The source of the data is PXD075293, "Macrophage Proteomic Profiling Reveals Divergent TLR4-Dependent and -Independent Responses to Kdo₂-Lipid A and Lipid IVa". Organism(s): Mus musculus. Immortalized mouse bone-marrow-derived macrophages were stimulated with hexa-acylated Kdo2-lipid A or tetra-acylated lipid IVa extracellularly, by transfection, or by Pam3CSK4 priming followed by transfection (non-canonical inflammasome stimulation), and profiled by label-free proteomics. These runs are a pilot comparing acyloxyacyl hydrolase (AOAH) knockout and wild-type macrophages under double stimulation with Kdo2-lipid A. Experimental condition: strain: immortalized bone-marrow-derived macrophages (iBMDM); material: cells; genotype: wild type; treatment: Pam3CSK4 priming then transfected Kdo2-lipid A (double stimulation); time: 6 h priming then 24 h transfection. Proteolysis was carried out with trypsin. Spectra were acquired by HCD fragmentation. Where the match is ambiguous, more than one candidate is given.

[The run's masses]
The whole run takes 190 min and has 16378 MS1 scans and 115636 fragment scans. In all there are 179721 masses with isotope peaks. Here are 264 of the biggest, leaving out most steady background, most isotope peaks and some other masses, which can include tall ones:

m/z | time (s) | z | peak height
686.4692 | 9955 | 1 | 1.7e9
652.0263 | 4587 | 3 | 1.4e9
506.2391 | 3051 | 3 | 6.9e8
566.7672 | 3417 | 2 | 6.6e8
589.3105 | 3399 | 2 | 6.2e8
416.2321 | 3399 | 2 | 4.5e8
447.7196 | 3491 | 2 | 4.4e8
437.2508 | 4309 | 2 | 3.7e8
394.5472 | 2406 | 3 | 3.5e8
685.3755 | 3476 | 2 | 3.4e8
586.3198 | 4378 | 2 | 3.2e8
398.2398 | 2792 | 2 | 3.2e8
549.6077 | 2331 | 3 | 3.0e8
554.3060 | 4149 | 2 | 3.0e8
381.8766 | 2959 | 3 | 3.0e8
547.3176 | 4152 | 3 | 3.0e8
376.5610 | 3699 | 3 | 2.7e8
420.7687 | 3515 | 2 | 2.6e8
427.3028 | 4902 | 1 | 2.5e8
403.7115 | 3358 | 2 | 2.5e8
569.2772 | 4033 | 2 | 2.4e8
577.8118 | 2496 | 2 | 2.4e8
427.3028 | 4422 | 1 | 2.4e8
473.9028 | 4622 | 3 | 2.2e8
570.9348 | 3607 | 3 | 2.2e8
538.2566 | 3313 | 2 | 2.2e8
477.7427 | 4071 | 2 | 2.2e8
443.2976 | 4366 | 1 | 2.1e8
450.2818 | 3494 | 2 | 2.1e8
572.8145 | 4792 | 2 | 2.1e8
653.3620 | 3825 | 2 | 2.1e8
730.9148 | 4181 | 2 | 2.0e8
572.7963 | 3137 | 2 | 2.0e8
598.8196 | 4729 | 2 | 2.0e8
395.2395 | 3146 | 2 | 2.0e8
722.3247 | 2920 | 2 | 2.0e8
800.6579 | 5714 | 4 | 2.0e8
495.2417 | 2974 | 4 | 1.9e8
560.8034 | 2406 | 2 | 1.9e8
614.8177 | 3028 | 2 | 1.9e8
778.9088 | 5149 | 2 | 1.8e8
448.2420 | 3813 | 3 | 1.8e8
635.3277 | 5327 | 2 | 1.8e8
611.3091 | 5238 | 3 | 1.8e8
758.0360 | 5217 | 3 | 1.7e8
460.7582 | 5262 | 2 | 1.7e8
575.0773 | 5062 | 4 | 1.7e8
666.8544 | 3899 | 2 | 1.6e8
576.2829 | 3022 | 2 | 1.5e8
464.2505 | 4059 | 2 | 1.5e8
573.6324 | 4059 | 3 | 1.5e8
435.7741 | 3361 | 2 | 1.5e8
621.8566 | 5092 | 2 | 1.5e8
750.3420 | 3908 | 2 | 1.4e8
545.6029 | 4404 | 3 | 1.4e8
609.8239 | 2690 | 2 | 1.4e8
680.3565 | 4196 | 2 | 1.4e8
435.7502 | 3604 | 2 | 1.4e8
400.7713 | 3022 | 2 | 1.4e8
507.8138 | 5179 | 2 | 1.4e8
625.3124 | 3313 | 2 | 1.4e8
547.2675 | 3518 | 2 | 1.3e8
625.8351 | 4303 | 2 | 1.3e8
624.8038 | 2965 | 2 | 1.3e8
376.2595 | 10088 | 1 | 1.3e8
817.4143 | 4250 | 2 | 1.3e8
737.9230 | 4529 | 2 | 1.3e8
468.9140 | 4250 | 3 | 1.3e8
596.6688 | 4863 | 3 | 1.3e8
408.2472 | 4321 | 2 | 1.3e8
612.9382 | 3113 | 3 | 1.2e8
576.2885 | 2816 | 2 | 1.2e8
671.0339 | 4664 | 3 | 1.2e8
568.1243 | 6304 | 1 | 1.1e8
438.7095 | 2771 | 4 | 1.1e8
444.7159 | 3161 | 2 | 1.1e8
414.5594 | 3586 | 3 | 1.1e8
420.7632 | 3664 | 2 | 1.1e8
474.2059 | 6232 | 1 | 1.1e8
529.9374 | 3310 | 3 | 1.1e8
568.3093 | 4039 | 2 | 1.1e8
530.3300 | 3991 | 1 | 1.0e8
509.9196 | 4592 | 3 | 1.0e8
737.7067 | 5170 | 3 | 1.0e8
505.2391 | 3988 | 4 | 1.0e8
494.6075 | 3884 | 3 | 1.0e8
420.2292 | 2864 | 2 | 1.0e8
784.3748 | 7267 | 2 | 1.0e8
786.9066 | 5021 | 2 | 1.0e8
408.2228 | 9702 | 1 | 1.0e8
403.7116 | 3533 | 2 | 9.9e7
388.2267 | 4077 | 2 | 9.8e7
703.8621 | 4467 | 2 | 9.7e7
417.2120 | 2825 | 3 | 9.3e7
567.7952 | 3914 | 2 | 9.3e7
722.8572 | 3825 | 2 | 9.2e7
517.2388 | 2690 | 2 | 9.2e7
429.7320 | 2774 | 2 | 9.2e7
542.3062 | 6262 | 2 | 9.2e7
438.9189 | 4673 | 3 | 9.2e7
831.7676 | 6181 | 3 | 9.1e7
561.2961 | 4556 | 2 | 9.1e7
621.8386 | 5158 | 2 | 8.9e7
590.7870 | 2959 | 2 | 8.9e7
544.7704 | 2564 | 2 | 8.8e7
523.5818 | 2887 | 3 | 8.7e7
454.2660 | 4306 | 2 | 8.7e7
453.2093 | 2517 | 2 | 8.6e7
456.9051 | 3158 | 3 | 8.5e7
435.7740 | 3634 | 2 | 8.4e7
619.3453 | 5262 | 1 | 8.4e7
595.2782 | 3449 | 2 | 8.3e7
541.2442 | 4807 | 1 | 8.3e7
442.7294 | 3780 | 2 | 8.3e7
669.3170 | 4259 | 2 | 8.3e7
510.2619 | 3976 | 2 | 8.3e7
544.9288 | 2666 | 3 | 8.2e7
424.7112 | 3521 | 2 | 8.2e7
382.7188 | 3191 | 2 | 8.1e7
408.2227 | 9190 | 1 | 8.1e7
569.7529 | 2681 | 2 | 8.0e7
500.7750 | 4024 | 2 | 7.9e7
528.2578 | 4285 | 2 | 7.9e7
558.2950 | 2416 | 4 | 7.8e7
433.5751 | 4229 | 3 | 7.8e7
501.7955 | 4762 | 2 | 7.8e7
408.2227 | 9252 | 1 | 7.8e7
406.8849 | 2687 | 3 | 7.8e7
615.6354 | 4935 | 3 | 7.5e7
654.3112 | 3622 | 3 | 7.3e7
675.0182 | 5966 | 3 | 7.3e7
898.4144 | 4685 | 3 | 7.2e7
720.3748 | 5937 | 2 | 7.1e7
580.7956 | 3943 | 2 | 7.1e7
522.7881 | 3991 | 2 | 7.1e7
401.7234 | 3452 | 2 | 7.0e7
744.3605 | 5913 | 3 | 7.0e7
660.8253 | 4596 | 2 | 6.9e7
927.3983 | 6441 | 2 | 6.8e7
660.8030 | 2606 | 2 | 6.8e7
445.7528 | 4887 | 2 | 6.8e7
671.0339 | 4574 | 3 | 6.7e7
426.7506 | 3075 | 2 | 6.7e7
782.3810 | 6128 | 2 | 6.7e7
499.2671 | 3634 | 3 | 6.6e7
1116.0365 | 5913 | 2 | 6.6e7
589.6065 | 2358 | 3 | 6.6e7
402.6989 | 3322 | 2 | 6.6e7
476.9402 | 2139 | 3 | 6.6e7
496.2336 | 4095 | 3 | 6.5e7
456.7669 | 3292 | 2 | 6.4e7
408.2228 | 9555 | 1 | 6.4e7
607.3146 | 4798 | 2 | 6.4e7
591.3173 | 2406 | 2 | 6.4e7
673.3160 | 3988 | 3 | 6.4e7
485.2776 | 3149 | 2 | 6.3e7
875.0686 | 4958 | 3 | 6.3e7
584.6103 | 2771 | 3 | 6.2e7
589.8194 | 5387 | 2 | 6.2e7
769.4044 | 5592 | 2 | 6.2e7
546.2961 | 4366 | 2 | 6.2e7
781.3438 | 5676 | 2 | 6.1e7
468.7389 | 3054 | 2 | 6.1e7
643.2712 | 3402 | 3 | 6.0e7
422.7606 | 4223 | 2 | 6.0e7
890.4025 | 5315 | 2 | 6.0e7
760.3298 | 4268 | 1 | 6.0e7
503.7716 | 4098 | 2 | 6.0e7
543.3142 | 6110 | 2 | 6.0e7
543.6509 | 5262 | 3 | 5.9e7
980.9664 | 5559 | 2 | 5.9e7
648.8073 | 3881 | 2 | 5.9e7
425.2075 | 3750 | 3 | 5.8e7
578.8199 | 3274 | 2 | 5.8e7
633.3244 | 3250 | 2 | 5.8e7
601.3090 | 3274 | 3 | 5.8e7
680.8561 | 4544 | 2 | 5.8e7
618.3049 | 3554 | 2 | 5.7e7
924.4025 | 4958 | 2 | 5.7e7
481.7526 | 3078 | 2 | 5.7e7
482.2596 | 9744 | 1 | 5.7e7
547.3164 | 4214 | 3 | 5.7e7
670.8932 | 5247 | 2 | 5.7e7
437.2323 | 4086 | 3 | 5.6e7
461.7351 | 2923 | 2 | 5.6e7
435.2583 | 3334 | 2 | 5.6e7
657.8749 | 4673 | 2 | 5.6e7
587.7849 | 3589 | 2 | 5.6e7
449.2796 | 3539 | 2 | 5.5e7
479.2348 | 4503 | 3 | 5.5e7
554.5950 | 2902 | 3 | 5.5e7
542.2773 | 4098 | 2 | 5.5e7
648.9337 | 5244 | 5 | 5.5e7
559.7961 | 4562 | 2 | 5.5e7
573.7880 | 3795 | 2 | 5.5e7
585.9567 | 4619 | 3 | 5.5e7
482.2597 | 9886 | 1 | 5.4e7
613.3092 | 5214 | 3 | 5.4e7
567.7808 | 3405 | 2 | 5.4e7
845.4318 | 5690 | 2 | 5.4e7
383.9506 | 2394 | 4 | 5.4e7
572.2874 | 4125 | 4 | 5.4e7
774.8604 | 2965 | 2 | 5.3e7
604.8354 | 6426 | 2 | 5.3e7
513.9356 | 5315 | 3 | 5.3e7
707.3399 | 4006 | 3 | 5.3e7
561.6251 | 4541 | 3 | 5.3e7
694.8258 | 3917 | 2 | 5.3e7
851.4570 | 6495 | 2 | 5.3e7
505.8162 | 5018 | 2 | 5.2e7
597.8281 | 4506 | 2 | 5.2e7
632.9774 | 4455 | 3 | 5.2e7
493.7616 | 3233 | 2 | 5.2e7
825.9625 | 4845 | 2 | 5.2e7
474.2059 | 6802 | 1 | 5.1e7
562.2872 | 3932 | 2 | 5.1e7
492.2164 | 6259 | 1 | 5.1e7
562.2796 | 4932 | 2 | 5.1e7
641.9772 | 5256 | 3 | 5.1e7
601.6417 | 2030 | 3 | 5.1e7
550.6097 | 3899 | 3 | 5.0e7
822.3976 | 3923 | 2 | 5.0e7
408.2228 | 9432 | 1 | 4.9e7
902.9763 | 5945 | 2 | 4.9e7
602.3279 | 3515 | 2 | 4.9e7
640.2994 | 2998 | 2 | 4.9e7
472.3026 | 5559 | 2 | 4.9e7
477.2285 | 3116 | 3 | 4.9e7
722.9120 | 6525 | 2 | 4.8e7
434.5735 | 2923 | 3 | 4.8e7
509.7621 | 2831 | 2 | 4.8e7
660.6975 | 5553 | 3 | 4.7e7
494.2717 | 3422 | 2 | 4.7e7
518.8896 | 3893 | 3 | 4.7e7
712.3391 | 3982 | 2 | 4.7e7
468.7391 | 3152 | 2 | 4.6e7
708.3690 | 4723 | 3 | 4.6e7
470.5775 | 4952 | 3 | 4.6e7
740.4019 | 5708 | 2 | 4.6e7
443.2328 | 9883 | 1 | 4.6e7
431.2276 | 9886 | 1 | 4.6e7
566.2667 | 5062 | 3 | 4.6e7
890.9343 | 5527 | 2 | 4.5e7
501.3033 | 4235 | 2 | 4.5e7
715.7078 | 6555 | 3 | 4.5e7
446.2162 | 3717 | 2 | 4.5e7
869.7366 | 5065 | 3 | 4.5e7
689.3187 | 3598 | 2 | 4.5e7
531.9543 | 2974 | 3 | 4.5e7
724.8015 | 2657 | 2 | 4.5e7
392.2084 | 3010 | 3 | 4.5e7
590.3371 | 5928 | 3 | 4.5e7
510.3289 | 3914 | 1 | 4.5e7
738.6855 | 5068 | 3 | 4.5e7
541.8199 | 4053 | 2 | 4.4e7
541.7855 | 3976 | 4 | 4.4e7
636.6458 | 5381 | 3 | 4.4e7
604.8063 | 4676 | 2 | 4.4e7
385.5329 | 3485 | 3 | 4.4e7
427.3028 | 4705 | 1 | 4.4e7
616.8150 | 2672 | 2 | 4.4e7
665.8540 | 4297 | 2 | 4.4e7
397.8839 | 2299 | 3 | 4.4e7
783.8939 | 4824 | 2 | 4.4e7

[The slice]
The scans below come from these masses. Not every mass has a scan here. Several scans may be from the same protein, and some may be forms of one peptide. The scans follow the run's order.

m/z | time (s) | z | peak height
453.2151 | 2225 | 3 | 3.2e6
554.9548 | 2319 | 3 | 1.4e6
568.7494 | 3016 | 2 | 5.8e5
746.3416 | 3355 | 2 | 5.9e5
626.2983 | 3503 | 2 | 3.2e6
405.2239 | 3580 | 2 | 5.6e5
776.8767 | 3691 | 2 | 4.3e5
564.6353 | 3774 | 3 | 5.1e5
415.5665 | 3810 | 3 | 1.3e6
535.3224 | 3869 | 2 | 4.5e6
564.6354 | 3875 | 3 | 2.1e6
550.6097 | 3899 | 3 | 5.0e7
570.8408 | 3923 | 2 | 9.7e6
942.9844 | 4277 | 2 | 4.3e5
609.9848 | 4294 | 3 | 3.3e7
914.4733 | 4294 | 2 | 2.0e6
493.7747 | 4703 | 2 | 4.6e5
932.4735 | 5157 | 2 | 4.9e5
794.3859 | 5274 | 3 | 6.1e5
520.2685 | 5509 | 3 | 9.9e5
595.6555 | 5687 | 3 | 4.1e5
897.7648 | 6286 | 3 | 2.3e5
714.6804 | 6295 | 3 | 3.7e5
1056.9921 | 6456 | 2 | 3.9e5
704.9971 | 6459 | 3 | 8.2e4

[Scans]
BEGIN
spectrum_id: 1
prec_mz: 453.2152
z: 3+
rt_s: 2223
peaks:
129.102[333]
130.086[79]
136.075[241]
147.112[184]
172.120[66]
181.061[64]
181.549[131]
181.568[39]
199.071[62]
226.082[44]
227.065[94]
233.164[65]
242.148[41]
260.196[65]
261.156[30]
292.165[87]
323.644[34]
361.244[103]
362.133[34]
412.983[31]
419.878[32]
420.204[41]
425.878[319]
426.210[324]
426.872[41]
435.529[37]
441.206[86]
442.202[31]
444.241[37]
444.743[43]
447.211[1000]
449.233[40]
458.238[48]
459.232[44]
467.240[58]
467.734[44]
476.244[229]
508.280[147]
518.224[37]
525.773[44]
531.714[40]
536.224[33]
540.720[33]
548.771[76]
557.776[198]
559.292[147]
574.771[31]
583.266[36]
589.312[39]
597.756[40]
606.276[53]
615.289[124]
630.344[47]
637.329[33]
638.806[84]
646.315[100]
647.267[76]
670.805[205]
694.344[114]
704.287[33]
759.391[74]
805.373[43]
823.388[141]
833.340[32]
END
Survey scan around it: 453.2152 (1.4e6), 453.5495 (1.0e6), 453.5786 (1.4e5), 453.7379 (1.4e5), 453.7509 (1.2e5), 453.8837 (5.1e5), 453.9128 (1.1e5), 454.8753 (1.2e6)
Top candidate: QDYKEGEM[Oxidation]TLK (almost certain)
From: Proteasome subunit alpha type-4 (Psma4, Q9R1P0)
Peak assignments: 129.102 -> y1-H2O, 130.086 -> y1-NH3, 136.075 -> imm. Y, 147.112 -> y1, 172.120 -> y3-H2O++, 226.082 -> b2-H2O, 227.065 -> b2-NH3, 260.196 -> y2, 292.165 -> int. YK, 323.644 -> b5-H2O++, 361.244 -> y3, 447.211 -> parent-H2O+++, 467.240 -> y8-H2O++, 467.734 -> y8-NH3++, 476.244 -> y8++, 508.280 -> y4, 518.224 -> b4-NH3, 525.773 -> y9-CH4SO++, 540.720 -> b9-H2O++, 548.771 -> y9-H2O++, 557.776 -> y9++, 597.756 -> b10-NH3++, 615.289 -> y10++, 630.344 -> y6-CH4SO, 647.267 -> b5-NH3, 694.344 -> y6, 704.287 -> b6-NH3, 759.391 -> y7-CH4SO, 805.373 -> y7-H2O, 823.388 -> y7

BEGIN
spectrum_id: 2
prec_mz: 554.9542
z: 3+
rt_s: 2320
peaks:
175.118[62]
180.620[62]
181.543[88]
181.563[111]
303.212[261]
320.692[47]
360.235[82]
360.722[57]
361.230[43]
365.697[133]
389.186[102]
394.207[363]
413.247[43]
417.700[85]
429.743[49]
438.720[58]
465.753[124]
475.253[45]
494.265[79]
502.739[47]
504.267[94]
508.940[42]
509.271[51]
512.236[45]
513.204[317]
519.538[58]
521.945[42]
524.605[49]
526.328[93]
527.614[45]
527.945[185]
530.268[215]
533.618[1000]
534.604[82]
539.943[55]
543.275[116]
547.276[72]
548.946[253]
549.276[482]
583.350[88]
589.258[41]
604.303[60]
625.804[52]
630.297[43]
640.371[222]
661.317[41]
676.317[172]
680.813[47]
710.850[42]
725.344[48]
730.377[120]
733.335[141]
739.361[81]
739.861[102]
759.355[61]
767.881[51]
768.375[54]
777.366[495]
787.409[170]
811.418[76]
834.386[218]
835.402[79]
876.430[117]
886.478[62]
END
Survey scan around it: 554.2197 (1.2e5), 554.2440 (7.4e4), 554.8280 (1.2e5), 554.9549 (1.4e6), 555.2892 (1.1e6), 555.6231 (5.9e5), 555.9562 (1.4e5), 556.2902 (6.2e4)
Top candidate: K[Carbamidomethyl]GVAINM[Oxidation]VTEEDKR (about even); or [Carbamidomethyl]-KGVAINM[Oxidation]VTEEDKR (less likely)
Too few site-determining ions to place the modification firmly.
From: Eukaryotic initiation factor 4A-I (Eif4a1, P60843), if the peptide is right
Peak assignments (first sequence): 175.118 -> y1, 303.212 -> y2, 320.692 -> b6++, 389.186 -> y6++, 394.207 -> b7++, 413.247 -> b4, 438.720 -> y7++, 494.265 -> b9++, 512.236 -> y8++, 526.328 -> b5, 533.618 -> parent-CH4SO+++, 547.276 -> y4, 548.946 -> parent-H2O+++, 549.276 -> parent-NH3+++, 625.804 -> y10++, 640.371 -> b6, 661.317 -> y11++, 676.317 -> y5, 680.813 -> b12++, 710.850 -> y12++, 739.361 -> y13++, 739.861 -> y13++ 13C, 759.355 -> y6-H2O, 777.366 -> y6, 787.409 -> b7, 876.430 -> y7, 886.478 -> b8

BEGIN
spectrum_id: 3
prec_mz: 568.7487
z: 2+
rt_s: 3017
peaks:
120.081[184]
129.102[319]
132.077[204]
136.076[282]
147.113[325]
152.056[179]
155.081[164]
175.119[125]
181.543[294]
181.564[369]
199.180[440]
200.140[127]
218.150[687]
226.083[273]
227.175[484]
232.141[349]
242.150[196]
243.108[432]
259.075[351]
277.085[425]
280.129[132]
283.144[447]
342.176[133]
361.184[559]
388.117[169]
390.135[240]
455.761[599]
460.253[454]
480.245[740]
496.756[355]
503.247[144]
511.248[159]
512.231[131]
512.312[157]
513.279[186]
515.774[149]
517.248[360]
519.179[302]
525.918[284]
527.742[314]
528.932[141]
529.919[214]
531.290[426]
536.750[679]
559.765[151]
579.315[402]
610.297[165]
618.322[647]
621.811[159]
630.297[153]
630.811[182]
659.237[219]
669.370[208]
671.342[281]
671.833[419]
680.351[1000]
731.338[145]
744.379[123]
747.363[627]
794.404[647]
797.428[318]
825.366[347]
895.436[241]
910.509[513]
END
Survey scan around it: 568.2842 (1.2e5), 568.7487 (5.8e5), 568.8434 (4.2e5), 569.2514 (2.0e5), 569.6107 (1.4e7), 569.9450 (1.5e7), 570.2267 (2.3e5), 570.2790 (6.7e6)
Top candidate: [Acetyl]-AEM[Oxidation]ESAVEGR (almost certain)
From: WD repeat domain 36 (Wdr36, Q3TAQ9)
Peak assignments: 175.119 -> y1, 232.141 -> y2, 361.184 -> y3, 390.135 -> b3, 460.253 -> y4, 512.231 -> y9++, 513.279 -> y5-H2O, 519.179 -> b4, 531.290 -> y5, 536.750 -> parent-CH4SO++, 618.322 -> y6, 659.237 -> b6-H2O, 747.363 -> y7

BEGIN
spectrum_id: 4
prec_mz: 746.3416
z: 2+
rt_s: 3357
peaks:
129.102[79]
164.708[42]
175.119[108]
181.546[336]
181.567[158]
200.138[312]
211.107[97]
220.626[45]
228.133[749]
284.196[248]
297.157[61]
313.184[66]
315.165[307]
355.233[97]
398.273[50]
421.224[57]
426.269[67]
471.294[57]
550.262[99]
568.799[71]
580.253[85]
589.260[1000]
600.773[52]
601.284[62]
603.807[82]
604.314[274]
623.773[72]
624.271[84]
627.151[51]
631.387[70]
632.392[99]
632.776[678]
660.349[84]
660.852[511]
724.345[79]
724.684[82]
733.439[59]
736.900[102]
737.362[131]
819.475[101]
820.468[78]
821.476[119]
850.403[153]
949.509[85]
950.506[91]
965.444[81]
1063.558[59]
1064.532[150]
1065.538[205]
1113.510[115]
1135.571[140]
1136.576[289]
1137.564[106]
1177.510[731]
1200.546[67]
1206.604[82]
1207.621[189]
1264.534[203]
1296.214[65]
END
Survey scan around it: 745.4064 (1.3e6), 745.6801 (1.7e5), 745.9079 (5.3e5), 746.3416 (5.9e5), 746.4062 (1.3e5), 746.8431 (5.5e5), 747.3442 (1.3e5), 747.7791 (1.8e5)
Top candidate: NLSPDDGGSVEVM[Oxidation]R (almost certain)
From: WD repeat domain 36 (Wdr36, Q3TAQ9)
Peak assignments: 175.119 -> y1, 200.138 -> a2, 211.107 -> b2-NH3, 228.133 -> b2, 297.157 -> b3-H2O, 315.165 -> b3, 421.224 -> y3, 550.262 -> y4, 580.253 -> y11-H2O++, 589.260 -> y11++, 600.773 -> y12-CH4SO++, 623.773 -> y12-H2O++, 624.271 -> y12-H2O++ 13C, 632.776 -> y12++, 850.403 -> y8, 965.444 -> y9, 1113.510 -> y11-CH4SO, 1177.510 -> y11, 1200.546 -> y12-CH4SO, 1264.534 -> y12
Probably co-isolated: GILAADESTGSIAKR (2+), giving 284.196 -> b3, 355.233 -> b4, 426.269 -> b5, 631.387 -> y6

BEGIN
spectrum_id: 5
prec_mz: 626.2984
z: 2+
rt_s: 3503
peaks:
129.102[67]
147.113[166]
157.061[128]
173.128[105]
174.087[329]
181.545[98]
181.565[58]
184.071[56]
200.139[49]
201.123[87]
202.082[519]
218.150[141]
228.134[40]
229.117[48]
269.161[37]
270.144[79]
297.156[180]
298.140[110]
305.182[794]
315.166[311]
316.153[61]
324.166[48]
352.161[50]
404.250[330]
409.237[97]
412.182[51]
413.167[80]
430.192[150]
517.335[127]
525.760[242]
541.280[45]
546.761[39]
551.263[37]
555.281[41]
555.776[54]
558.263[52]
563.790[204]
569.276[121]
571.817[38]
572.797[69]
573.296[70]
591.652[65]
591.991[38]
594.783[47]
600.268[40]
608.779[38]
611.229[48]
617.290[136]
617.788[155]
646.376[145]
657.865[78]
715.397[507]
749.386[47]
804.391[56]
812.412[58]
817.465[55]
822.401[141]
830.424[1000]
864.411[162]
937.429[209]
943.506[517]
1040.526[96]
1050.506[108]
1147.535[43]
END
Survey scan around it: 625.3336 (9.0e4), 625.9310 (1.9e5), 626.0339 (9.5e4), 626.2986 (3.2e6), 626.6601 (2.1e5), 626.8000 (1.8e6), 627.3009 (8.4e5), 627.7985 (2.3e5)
Top candidate: NSLSEEIANM[Oxidation]K (highly likely)
From: Liprin-alpha-3 (Ppfia3, P60469)
Peak assignments: 129.102 -> y1-H2O, 147.113 -> y1, 174.087 -> a2, 184.071 -> b2-H2O, 202.082 -> b2, 297.156 -> b3-H2O, 298.140 -> b3-NH3, 315.166 -> b3, 525.760 -> y9++, 569.276 -> y10++, 617.290 -> parent-H2O++, 617.788 -> parent-NH3++, 937.429 -> y8, 1050.506 -> y9

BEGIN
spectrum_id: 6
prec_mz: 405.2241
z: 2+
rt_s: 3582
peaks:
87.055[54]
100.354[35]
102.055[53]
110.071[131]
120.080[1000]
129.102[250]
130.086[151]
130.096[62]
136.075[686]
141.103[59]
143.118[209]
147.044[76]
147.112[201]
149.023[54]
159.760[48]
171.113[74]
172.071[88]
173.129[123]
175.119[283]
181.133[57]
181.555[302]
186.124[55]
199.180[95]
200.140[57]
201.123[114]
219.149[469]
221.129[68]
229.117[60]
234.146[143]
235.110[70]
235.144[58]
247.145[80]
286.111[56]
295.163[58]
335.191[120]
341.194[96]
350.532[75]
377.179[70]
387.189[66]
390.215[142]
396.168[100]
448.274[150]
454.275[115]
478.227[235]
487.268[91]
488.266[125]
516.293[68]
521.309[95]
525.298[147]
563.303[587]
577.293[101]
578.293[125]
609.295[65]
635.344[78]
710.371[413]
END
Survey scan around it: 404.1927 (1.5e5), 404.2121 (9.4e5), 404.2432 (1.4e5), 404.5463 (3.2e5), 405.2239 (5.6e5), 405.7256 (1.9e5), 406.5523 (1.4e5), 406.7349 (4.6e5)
Top candidate: VFDITSK (almost certain)
From: Vacuolar protein sorting-associated protein 41 homolog (Vps41, Q5KU39)
Peak assignments: 120.080 -> imm. F, 129.102 -> y1-H2O, 130.086 -> y1-NH3, 147.112 -> y1, 219.149 -> a2, 234.146 -> y2, 247.145 -> b2, 335.191 -> y3, 448.274 -> y4, 563.303 -> y5, 710.371 -> y6

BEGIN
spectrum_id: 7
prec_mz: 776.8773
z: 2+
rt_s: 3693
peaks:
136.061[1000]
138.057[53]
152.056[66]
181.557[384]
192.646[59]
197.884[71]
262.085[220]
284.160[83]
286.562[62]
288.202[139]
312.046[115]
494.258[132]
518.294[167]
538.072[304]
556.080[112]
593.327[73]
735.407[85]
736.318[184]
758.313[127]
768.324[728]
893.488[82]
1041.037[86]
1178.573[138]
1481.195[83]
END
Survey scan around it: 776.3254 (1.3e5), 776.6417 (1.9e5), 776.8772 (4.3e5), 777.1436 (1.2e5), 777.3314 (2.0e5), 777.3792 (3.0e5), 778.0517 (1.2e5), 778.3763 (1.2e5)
Top candidate: TC[Carbamidomethyl]IGNNSAAAVSM[Oxidation]LK (highly likely)
From: Proteasome subunit alpha type-4 (Psma4, Q9R1P0)
Peak assignments: 262.085 -> b2, 494.258 -> y4, 593.327 -> y5, 735.407 -> y7, 893.488 -> y9, 1178.573 -> y12

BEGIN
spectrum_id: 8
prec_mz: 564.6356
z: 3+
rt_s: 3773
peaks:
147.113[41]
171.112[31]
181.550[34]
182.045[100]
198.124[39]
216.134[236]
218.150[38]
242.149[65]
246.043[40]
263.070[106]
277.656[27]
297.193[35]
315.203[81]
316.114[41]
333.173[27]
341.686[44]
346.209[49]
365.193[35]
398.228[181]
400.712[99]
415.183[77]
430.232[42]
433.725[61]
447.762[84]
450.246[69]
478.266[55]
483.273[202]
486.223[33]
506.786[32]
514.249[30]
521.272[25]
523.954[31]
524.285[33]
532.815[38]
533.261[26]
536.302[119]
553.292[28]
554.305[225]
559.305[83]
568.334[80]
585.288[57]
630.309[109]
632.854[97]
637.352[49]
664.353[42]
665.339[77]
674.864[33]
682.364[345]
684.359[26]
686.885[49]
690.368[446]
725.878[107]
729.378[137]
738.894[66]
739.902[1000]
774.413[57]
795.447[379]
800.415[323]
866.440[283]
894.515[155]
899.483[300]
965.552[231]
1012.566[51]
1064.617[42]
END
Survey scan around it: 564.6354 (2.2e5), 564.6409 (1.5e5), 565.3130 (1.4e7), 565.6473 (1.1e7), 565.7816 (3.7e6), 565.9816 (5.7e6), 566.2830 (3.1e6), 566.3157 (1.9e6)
Top candidate: not identified

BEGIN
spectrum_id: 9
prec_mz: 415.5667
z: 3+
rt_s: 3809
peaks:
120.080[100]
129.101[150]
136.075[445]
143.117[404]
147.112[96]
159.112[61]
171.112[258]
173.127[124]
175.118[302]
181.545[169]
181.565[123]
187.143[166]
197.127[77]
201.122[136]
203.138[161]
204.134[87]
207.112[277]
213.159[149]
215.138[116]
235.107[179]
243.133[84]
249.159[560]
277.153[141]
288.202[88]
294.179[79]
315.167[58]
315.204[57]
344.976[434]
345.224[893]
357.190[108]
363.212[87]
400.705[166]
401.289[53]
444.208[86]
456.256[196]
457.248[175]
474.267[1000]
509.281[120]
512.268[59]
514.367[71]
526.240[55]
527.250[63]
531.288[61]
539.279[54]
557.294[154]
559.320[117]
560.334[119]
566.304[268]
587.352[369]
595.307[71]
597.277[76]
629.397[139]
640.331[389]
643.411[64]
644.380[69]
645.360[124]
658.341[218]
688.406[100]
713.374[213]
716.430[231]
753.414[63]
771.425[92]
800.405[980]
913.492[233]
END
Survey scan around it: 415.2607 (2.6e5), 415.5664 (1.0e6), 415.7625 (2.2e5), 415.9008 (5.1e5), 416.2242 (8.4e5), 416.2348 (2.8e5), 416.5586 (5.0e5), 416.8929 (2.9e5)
Top candidate: KE[Carbamidomethyl]ELTLEGIR (about even); or K[Carbamidomethyl]EELTLEGIR (less likely)
Too few site-determining ions to place the modification firmly.
From: Eukaryotic initiation factor 4A-I (Eif4a1, P60843), if the peptide is right
Peak assignments (first sequence): 175.118 -> y1, 288.202 -> y2, 294.179 -> y5++, 315.167 -> b2, 345.224 -> y3, 444.208 -> b3, 456.256 -> y4-H2O, 474.267 -> y4, 539.279 -> b4-H2O, 557.294 -> b4, 587.352 -> y5, 640.331 -> b5-H2O, 658.341 -> b5, 753.414 -> b6-H2O, 771.425 -> b6, 913.492 -> y8-NH3

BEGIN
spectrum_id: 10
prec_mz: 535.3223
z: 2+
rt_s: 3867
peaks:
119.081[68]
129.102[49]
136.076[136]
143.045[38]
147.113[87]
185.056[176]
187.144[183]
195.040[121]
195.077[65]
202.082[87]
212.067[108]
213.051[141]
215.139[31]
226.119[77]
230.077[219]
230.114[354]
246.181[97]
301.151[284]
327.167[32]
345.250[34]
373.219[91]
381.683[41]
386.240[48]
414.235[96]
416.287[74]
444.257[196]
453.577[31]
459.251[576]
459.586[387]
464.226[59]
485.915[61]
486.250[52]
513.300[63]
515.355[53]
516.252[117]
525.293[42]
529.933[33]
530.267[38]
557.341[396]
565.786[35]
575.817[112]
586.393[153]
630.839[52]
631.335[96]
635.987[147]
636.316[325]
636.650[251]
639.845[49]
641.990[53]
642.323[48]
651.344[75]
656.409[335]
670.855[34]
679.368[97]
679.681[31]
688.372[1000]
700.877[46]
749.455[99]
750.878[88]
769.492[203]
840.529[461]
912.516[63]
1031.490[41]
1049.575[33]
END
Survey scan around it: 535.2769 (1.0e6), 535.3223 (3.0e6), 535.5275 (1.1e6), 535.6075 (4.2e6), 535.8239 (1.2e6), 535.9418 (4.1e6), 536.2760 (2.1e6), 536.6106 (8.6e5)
Top candidate: TQALVLAPTR (almost certain)
From: Eukaryotic initiation factor 4A-I (Eif4a1, P60843) (or a close relative)
Peak assignments: 230.114 -> b2, 301.151 -> b3, 373.219 -> y3, 386.240 -> a4, 414.235 -> b4, 444.257 -> y4, 513.300 -> b5, 557.341 -> y5, 656.409 -> y6, 769.492 -> y7, 840.529 -> y8

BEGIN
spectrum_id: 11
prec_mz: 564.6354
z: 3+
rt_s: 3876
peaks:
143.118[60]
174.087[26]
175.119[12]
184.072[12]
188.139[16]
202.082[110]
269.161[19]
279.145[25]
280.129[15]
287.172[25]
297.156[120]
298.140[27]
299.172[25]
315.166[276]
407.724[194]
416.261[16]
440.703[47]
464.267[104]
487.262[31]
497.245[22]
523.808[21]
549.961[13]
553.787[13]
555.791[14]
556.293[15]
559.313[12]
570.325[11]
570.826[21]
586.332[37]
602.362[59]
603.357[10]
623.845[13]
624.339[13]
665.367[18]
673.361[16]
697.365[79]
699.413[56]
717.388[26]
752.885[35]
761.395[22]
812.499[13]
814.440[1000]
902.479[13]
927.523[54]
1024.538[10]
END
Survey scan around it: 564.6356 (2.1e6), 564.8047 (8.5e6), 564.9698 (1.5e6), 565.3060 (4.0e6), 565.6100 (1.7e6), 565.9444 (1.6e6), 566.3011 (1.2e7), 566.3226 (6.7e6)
Top candidate: [Carbamidomethyl]-LQM[Oxidation]EAPHIIVGTPGR (highly likely)
From: Eukaryotic initiation factor 4A-I (Eif4a1, P60843)
Peak assignments: 143.118 -> a1, 175.119 -> y1, 299.172 -> b2, 440.703 -> b7++, 487.262 -> y5, 497.245 -> b8++, 523.808 -> y10++, 553.787 -> b9++, 586.332 -> y6, 623.845 -> y12++, 665.367 -> y13-CH4SO++, 697.365 -> y13++, 699.413 -> y7, 752.885 -> y14-NH3++, 761.395 -> y14++, 812.499 -> y8

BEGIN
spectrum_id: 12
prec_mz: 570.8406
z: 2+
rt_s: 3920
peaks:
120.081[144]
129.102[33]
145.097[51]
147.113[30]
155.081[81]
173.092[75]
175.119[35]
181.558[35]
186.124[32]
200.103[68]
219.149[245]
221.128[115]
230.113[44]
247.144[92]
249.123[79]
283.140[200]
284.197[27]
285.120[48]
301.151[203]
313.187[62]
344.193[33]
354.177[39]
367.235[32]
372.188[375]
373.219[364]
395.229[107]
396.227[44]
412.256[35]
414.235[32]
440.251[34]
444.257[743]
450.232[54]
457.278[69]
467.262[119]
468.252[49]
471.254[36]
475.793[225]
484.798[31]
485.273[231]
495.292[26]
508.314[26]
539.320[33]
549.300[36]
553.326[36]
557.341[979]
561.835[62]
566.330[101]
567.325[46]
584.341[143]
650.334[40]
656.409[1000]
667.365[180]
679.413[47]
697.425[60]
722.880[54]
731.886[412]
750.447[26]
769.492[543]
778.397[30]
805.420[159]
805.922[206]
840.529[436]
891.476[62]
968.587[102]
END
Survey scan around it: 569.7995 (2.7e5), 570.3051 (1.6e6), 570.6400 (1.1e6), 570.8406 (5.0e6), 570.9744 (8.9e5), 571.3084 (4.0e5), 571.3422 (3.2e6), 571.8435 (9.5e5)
Against scan 10, this peptide measures about 71.04 Da heavier. The peaks in common include that scan's y3, y4, y5, y6, y7 and y8. Moved by the same mass: that scan's b2 to 301.151 (b3 here), b3 to 372.188 (b4 here), b4 to 485.273 (b5 here), b5 to 584.341 (b6 here).
Top candidate: ATQALVLAPTR (almost certain)
From: Eukaryotic initiation factor 4A-I (Eif4a1, P60843)
Peak assignments: 145.097 -> a2, 155.081 -> b2-H2O, 173.092 -> b2, 175.119 -> y1, 200.103 -> int. QA, 230.113 -> int. TQ, 283.140 -> b3-H2O, 284.197 -> int. ALV, 301.151 -> b3, 313.187 -> int. QAL, 344.193 -> a4, 354.177 -> b4-H2O, 372.188 -> b4, 373.219 -> y3, 412.256 -> y8-NH3++, 414.235 -> int. TQAL, 444.257 -> y4, 457.278 -> a5, 467.262 -> b5-H2O, 475.793 -> y9-H2O++, 484.798 -> y9++, 485.273 -> b5, 557.341 -> y5, 561.835 -> parent-H2O++, 566.330 -> b6-H2O, 584.341 -> b6, 656.409 -> y6, 679.413 -> b7-H2O, 697.425 -> b7, 750.447 -> b8-H2O, 769.492 -> y7, 840.529 -> y8, 968.587 -> y9

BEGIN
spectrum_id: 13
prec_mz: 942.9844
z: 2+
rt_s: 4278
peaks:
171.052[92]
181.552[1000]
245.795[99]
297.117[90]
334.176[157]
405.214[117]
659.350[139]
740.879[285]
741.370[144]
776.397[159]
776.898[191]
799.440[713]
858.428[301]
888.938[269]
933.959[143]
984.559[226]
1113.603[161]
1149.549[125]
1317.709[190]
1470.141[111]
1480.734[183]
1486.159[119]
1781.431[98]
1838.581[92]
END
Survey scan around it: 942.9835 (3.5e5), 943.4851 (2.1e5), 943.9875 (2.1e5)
Top candidate: GIYAYGFEK[Carbamidomethyl]PSAIQQR (about even)
From: Eukaryotic initiation factor 4A-I (Eif4a1, P60843) (or a close relative), if the peptide is right
Peak assignments: 334.176 -> b3, 405.214 -> b4, 659.350 -> y11++, 740.879 -> y12++, 776.397 -> y13++, 776.898 -> y13++ 13C, 799.440 -> y7, 984.559 -> y8, 1113.603 -> y9, 1317.709 -> y11, 1480.734 -> y12

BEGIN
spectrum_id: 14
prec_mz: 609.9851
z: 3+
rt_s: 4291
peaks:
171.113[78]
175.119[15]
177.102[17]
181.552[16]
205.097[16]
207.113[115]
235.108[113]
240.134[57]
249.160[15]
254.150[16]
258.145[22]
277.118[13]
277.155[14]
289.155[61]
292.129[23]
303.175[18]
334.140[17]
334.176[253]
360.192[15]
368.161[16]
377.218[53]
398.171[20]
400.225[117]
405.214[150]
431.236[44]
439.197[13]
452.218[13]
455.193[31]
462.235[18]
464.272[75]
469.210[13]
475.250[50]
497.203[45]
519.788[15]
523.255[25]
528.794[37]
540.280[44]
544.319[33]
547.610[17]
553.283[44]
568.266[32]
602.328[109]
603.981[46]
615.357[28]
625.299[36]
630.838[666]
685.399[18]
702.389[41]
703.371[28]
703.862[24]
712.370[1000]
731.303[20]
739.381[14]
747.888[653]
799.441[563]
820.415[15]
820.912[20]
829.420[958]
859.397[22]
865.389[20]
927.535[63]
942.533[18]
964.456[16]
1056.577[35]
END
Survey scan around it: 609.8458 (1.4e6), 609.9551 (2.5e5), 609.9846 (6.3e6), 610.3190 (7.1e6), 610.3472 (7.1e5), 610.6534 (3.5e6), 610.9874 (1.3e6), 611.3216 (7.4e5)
Top candidate: GIYAYGFEKPSAIQQR (almost certain)
From: Eukaryotic initiation factor 4A-I (Eif4a1, P60843) (or a close relative)
Peak assignments: 171.113 -> b2, 175.119 -> y1, 177.102 -> int. GF-CO, 205.097 -> int. GF, 207.113 -> int. YA-CO, 235.108 -> int. YA, 240.134 -> int. EK-H2O, 249.160 -> int. IY-CO, 258.145 -> int. EK, 277.118 -> int. FE, 277.155 -> int. IY, 292.129 -> int. AYG, 303.175 -> y2, 334.140 -> int. GFE, 334.176 -> b3, 368.161 -> int. YGF, 377.218 -> a4, 398.171 -> int. YAY, 400.225 -> y7++, 405.214 -> b4, 431.236 -> y3, 439.197 -> int. AYGF, 455.193 -> int. YAYG, 462.235 -> int. GFEK, 464.272 -> y8++, 497.203 -> int. YGFE, 519.788 -> y9-H2O++, 528.794 -> y9++, 544.319 -> y4, 553.283 -> y14+++, 602.328 -> y10++, 603.981 -> parent-H2O+++, 615.357 -> y5, 625.299 -> b6, 630.838 -> y11++, 702.389 -> y6, 703.371 -> y12-H2O++, 703.862 -> y12-NH3++, 712.370 -> y12++, 739.381 -> y13-NH3++, 747.888 -> y13++, 799.441 -> y7, 820.415 -> y14-H2O++, 820.912 -> y14-NH3++, 829.420 -> y14++, 927.535 -> y8, 1056.577 -> y9

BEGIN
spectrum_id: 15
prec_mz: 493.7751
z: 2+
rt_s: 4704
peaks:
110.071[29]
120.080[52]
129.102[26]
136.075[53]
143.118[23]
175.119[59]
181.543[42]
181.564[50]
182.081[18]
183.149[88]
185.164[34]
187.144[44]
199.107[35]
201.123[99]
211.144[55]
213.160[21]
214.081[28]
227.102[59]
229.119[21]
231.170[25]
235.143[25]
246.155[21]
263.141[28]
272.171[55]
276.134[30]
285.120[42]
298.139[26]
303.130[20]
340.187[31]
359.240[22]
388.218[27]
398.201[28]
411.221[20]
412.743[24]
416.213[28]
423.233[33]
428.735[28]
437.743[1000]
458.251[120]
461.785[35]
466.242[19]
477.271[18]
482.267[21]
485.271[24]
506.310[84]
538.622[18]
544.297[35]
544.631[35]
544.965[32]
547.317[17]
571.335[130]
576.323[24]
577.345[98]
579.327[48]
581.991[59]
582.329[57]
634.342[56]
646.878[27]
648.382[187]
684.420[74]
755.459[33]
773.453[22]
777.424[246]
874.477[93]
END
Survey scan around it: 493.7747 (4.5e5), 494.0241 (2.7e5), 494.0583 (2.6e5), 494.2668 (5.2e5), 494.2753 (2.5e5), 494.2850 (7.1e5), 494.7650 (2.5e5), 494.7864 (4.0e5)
Top candidate: SGSALLWPR (almost certain)
From: Isoamyl acetate-hydrolyzing esterase 1 homolog (Iah1, Q9DB29)
Peak assignments: 175.119 -> y1, 214.081 -> b3-H2O, 272.171 -> y2, 285.120 -> b4-H2O, 303.130 -> b4, 388.218 -> a5, 398.201 -> b5-H2O, 412.743 -> y7-H2O++, 416.213 -> b5, 458.251 -> y3, 571.335 -> y4, 684.420 -> y5, 755.459 -> y6

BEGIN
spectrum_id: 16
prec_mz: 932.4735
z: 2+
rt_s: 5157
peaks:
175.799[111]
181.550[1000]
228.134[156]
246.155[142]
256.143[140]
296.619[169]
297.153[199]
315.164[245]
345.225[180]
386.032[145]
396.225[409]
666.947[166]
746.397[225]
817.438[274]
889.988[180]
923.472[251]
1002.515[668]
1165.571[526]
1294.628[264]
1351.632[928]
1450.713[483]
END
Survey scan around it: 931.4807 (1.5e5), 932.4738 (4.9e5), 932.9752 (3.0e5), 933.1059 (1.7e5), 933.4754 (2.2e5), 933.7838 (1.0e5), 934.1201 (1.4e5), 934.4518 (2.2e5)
Top candidate: LNSVVGEYANAC[Carbamidomethyl]LQVAR (almost certain)
From: Isoamyl acetate-hydrolyzing esterase 1 homolog (Iah1, Q9DB29)
Peak assignments: 228.134 -> b2, 246.155 -> y2, 297.153 -> b3-H2O, 315.164 -> b3, 345.225 -> y3, 396.225 -> b4-H2O, 746.397 -> y6, 817.438 -> y7, 923.472 -> parent-H2O++, 1002.515 -> y9, 1165.571 -> y10, 1294.628 -> y11, 1351.632 -> y12, 1450.713 -> y13

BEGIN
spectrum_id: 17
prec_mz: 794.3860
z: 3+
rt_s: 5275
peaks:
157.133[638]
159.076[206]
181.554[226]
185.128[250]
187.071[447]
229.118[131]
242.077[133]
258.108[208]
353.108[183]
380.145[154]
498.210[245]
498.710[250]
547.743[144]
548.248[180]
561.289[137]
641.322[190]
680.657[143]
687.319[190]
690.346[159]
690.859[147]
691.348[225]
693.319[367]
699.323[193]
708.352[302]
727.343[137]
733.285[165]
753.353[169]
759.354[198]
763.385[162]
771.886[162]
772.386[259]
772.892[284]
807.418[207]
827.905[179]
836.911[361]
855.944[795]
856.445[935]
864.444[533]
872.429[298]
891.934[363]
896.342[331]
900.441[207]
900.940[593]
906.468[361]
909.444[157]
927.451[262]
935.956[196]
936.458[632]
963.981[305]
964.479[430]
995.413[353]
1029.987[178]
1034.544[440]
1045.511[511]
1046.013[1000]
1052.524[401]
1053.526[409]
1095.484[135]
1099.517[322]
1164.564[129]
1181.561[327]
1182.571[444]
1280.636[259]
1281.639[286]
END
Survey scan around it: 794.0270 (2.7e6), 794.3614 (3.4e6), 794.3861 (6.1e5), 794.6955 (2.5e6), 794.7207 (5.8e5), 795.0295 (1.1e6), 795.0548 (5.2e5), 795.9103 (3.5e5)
Top candidate: unknown

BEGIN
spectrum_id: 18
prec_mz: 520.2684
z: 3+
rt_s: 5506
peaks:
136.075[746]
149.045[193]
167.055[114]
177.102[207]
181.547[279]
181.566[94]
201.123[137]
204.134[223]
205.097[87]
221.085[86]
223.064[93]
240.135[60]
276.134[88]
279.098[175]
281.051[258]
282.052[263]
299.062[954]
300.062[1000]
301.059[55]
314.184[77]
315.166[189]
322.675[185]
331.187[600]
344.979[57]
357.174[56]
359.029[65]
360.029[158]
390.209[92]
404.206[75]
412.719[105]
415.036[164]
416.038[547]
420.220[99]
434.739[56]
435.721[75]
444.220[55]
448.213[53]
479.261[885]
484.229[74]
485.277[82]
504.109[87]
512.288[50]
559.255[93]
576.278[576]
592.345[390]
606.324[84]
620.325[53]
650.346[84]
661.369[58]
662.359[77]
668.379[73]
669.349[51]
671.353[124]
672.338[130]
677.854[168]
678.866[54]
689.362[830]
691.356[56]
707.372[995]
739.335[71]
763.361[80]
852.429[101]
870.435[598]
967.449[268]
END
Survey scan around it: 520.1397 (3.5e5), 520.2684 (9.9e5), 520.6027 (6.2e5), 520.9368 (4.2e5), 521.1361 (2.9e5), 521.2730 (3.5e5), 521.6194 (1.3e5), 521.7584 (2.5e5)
Top candidate: unidentified

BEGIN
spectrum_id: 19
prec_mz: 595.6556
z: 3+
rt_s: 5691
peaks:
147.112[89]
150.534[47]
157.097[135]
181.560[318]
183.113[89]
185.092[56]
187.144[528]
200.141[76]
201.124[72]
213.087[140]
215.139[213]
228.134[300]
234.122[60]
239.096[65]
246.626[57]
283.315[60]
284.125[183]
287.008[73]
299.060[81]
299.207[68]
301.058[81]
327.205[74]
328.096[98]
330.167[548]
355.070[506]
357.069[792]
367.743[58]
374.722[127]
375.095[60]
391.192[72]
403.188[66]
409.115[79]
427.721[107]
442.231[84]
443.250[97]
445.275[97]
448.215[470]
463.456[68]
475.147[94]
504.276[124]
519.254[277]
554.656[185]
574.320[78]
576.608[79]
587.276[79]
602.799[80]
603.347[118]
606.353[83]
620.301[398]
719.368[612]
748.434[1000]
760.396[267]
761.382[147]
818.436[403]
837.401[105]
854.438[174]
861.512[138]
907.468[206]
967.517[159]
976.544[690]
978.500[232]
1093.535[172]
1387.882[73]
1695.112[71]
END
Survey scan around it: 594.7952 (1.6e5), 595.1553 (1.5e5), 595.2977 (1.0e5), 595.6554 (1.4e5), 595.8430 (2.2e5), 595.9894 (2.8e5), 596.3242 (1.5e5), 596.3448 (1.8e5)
Top candidate: GVAVDGLNQLVVTAGSER (almost certain)
From: WD repeat domain 36 (Wdr36, Q3TAQ9)
Peak assignments: 157.097 -> b2, 200.141 -> a3, 228.134 -> b3, 299.207 -> a4, 327.205 -> b4, 391.192 -> y3, 442.231 -> b5, 448.215 -> y4, 519.254 -> y5, 620.301 -> y6, 719.368 -> y7, 818.436 -> y8, 837.401 -> b9-NH3, 854.438 -> b9, 967.517 -> b10

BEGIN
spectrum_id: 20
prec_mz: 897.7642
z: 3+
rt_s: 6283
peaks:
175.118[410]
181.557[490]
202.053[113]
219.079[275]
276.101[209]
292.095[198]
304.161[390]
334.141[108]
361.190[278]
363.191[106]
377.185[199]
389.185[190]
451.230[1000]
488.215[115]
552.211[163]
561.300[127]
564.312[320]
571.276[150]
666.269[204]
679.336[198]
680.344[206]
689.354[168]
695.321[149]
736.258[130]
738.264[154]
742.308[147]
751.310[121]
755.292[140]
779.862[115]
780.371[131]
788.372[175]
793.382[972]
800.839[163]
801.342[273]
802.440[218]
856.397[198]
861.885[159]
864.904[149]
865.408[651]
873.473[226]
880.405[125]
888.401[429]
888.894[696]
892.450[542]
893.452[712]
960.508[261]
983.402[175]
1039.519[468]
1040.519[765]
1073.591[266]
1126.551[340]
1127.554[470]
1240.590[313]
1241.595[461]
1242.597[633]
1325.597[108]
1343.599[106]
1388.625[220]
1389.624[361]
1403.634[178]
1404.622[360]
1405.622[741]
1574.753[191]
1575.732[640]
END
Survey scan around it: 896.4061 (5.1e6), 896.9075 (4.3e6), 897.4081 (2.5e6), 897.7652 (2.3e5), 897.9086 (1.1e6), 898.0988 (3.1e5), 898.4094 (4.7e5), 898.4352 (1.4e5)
Top candidate: QLAEEPM[Oxidation]DTDQGSTVLSAIQSEVAR (highly likely)
From: a variant or close relative of Ubiquitin carboxyl-terminal hydrolase isozyme L5 (Uchl5, Q9WUP7)
Peak assignments: 175.118 -> y1, 561.300 -> y5, 571.276 -> b5, 689.354 -> y6, 802.440 -> y7, 873.473 -> y8, 960.508 -> y9, 1073.591 -> y10

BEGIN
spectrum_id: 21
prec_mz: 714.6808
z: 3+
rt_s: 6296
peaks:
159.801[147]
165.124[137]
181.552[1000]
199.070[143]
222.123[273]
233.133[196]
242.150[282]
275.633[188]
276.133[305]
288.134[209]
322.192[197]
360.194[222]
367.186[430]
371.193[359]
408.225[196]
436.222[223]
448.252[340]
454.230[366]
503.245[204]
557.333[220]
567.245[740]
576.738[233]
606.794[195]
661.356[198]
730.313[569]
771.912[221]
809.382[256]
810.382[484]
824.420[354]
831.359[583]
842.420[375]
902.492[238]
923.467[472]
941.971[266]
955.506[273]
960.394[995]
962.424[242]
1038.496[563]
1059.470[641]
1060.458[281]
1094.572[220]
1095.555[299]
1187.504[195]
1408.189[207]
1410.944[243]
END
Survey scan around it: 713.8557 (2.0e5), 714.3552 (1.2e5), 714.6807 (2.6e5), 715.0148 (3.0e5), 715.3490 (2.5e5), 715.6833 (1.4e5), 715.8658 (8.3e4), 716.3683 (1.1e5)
Top candidate: EAASILQELQVETYGSM[Oxidation]EK (highly likely)
From: 26S proteasome non-ATPase regulatory subunit 12 (Psmd12, Q9D8W5)
Peak assignments: 371.193 -> int. LQE, 454.230 -> b5-H2O, 503.245 -> y5-CH4SO, 567.245 -> y5, 730.313 -> y6, 824.420 -> b8-H2O, 831.359 -> y7, 842.420 -> b8, 955.506 -> b9, 960.394 -> y8, 1059.470 -> y9, 1187.504 -> y10

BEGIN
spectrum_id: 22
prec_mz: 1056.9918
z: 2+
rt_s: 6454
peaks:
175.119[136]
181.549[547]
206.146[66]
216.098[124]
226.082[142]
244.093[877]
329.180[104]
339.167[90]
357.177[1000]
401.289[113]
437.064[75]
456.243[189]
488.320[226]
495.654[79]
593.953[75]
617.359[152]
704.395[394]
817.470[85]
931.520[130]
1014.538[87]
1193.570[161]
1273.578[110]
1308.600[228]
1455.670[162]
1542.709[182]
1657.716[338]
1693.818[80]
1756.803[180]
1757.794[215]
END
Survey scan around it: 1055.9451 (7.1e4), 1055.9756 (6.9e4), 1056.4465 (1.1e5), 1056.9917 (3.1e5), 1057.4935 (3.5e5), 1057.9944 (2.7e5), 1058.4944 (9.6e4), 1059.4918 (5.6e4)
Top candidate: NEIVDSFDDM[Oxidation]NLSESLLR (almost certain)
From: Eukaryotic initiation factor 4A-I (Eif4a1, P60843)
Peak assignments: 175.119 -> y1, 216.098 -> a2, 226.082 -> b2-H2O, 244.093 -> b2, 329.180 -> a3, 339.167 -> b3-H2O, 357.177 -> b3, 401.289 -> y3, 456.243 -> b4, 488.320 -> y4, 617.359 -> y5, 704.395 -> y6, 817.470 -> y7, 931.520 -> y8, 1193.570 -> y10, 1308.600 -> y11, 1455.670 -> y12, 1542.709 -> y13, 1657.716 -> y14, 1756.803 -> y15, 1757.794 -> y15 13C

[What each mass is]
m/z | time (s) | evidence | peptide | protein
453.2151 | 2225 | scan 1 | QDYKEGEM[Oxidation]TLK | Psma4
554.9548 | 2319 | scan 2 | K[Carbamidomethyl]GVAINM[Oxidation]VTEEDKR (uncertain) | Eif4a1, if the peptide is right
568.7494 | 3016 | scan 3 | [Acetyl]-AEM[Oxidation]ESAVEGR | Wdr36
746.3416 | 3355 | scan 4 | NLSPDDGGSVEVM[Oxidation]R | Wdr36
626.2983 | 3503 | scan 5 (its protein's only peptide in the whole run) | NSLSEEIANM[Oxidation]K | Ppfia3 (rests on one peptide)
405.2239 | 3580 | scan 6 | VFDITSK | Vps41
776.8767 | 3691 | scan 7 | TC[Carbamidomethyl]IGNNSAAAVSM[Oxidation]LK | Psma4
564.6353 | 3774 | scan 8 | unknown | -
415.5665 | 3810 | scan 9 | KE[Carbamidomethyl]ELTLEGIR (uncertain) | Eif4a1, if the peptide is right
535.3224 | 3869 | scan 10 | TQALVLAPTR | Eif4a1 (or a close relative)
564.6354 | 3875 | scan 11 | [Carbamidomethyl]-LQM[Oxidation]EAPHIIVGTPGR | Eif4a1
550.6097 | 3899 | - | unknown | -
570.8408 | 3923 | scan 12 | ATQALVLAPTR | Eif4a1
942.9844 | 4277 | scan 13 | GIYAYGFEK[Carbamidomethyl]PSAIQQR (only a guess) | Eif4a1 (or a close relative), if the peptide is right
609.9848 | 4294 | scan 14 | GIYAYGFEKPSAIQQR | Eif4a1 (or a close relative)
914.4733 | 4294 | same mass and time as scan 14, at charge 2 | GIYAYGFEKPSAIQQR | Eif4a1 (or a close relative)
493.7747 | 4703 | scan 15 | SGSALLWPR | Iah1
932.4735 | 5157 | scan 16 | LNSVVGEYANAC[Carbamidomethyl]LQVAR | Iah1
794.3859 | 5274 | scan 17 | unknown | -
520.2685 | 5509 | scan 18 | unknown | -
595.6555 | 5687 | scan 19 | GVAVDGLNQLVVTAGSER | Wdr36
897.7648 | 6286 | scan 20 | QLAEEPM[Oxidation]DTDQGSTVLSAIQSEVAR | a variant or close relative of Uchl5
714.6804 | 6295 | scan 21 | EAASILQELQVETYGSM[Oxidation]EK | Psmd12
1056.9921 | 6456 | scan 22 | NEIVDSFDDM[Oxidation]NLSESLLR | Eif4a1
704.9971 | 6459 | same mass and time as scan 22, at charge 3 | NEIVDSFDDM[Oxidation]NLSESLLR | Eif4a1

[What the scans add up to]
- Scans 1 and 7: 2 peptides of Proteasome subunit alpha type-4 (Psma4, Q9R1P0). These scans cover residues 162-187 of its 261 residues.
- Scans 3, 4 and 19: 3 peptides of WD repeat domain 36 (Wdr36, Q3TAQ9). These scans cover residues 2-11, 492-509 and 809-822 of its 899 residues.
- Scans 10, 11, 12, 14 and 22: 5 peptides of Eukaryotic initiation factor 4A-I (Eif4a1, P60843). These scans cover residues 28-61, 100-110 and 147-161 of its 406 residues. 2 of the peptides could also come from a close relative. Scans 2, 9 and 13 may belong here too.
- Scans 15 and 16: 2 peptides of Isoamyl acetate-hydrolyzing esterase 1 homolog (Iah1, Q9DB29). These scans cover residues 9-17 and 155-171 of its 249 residues.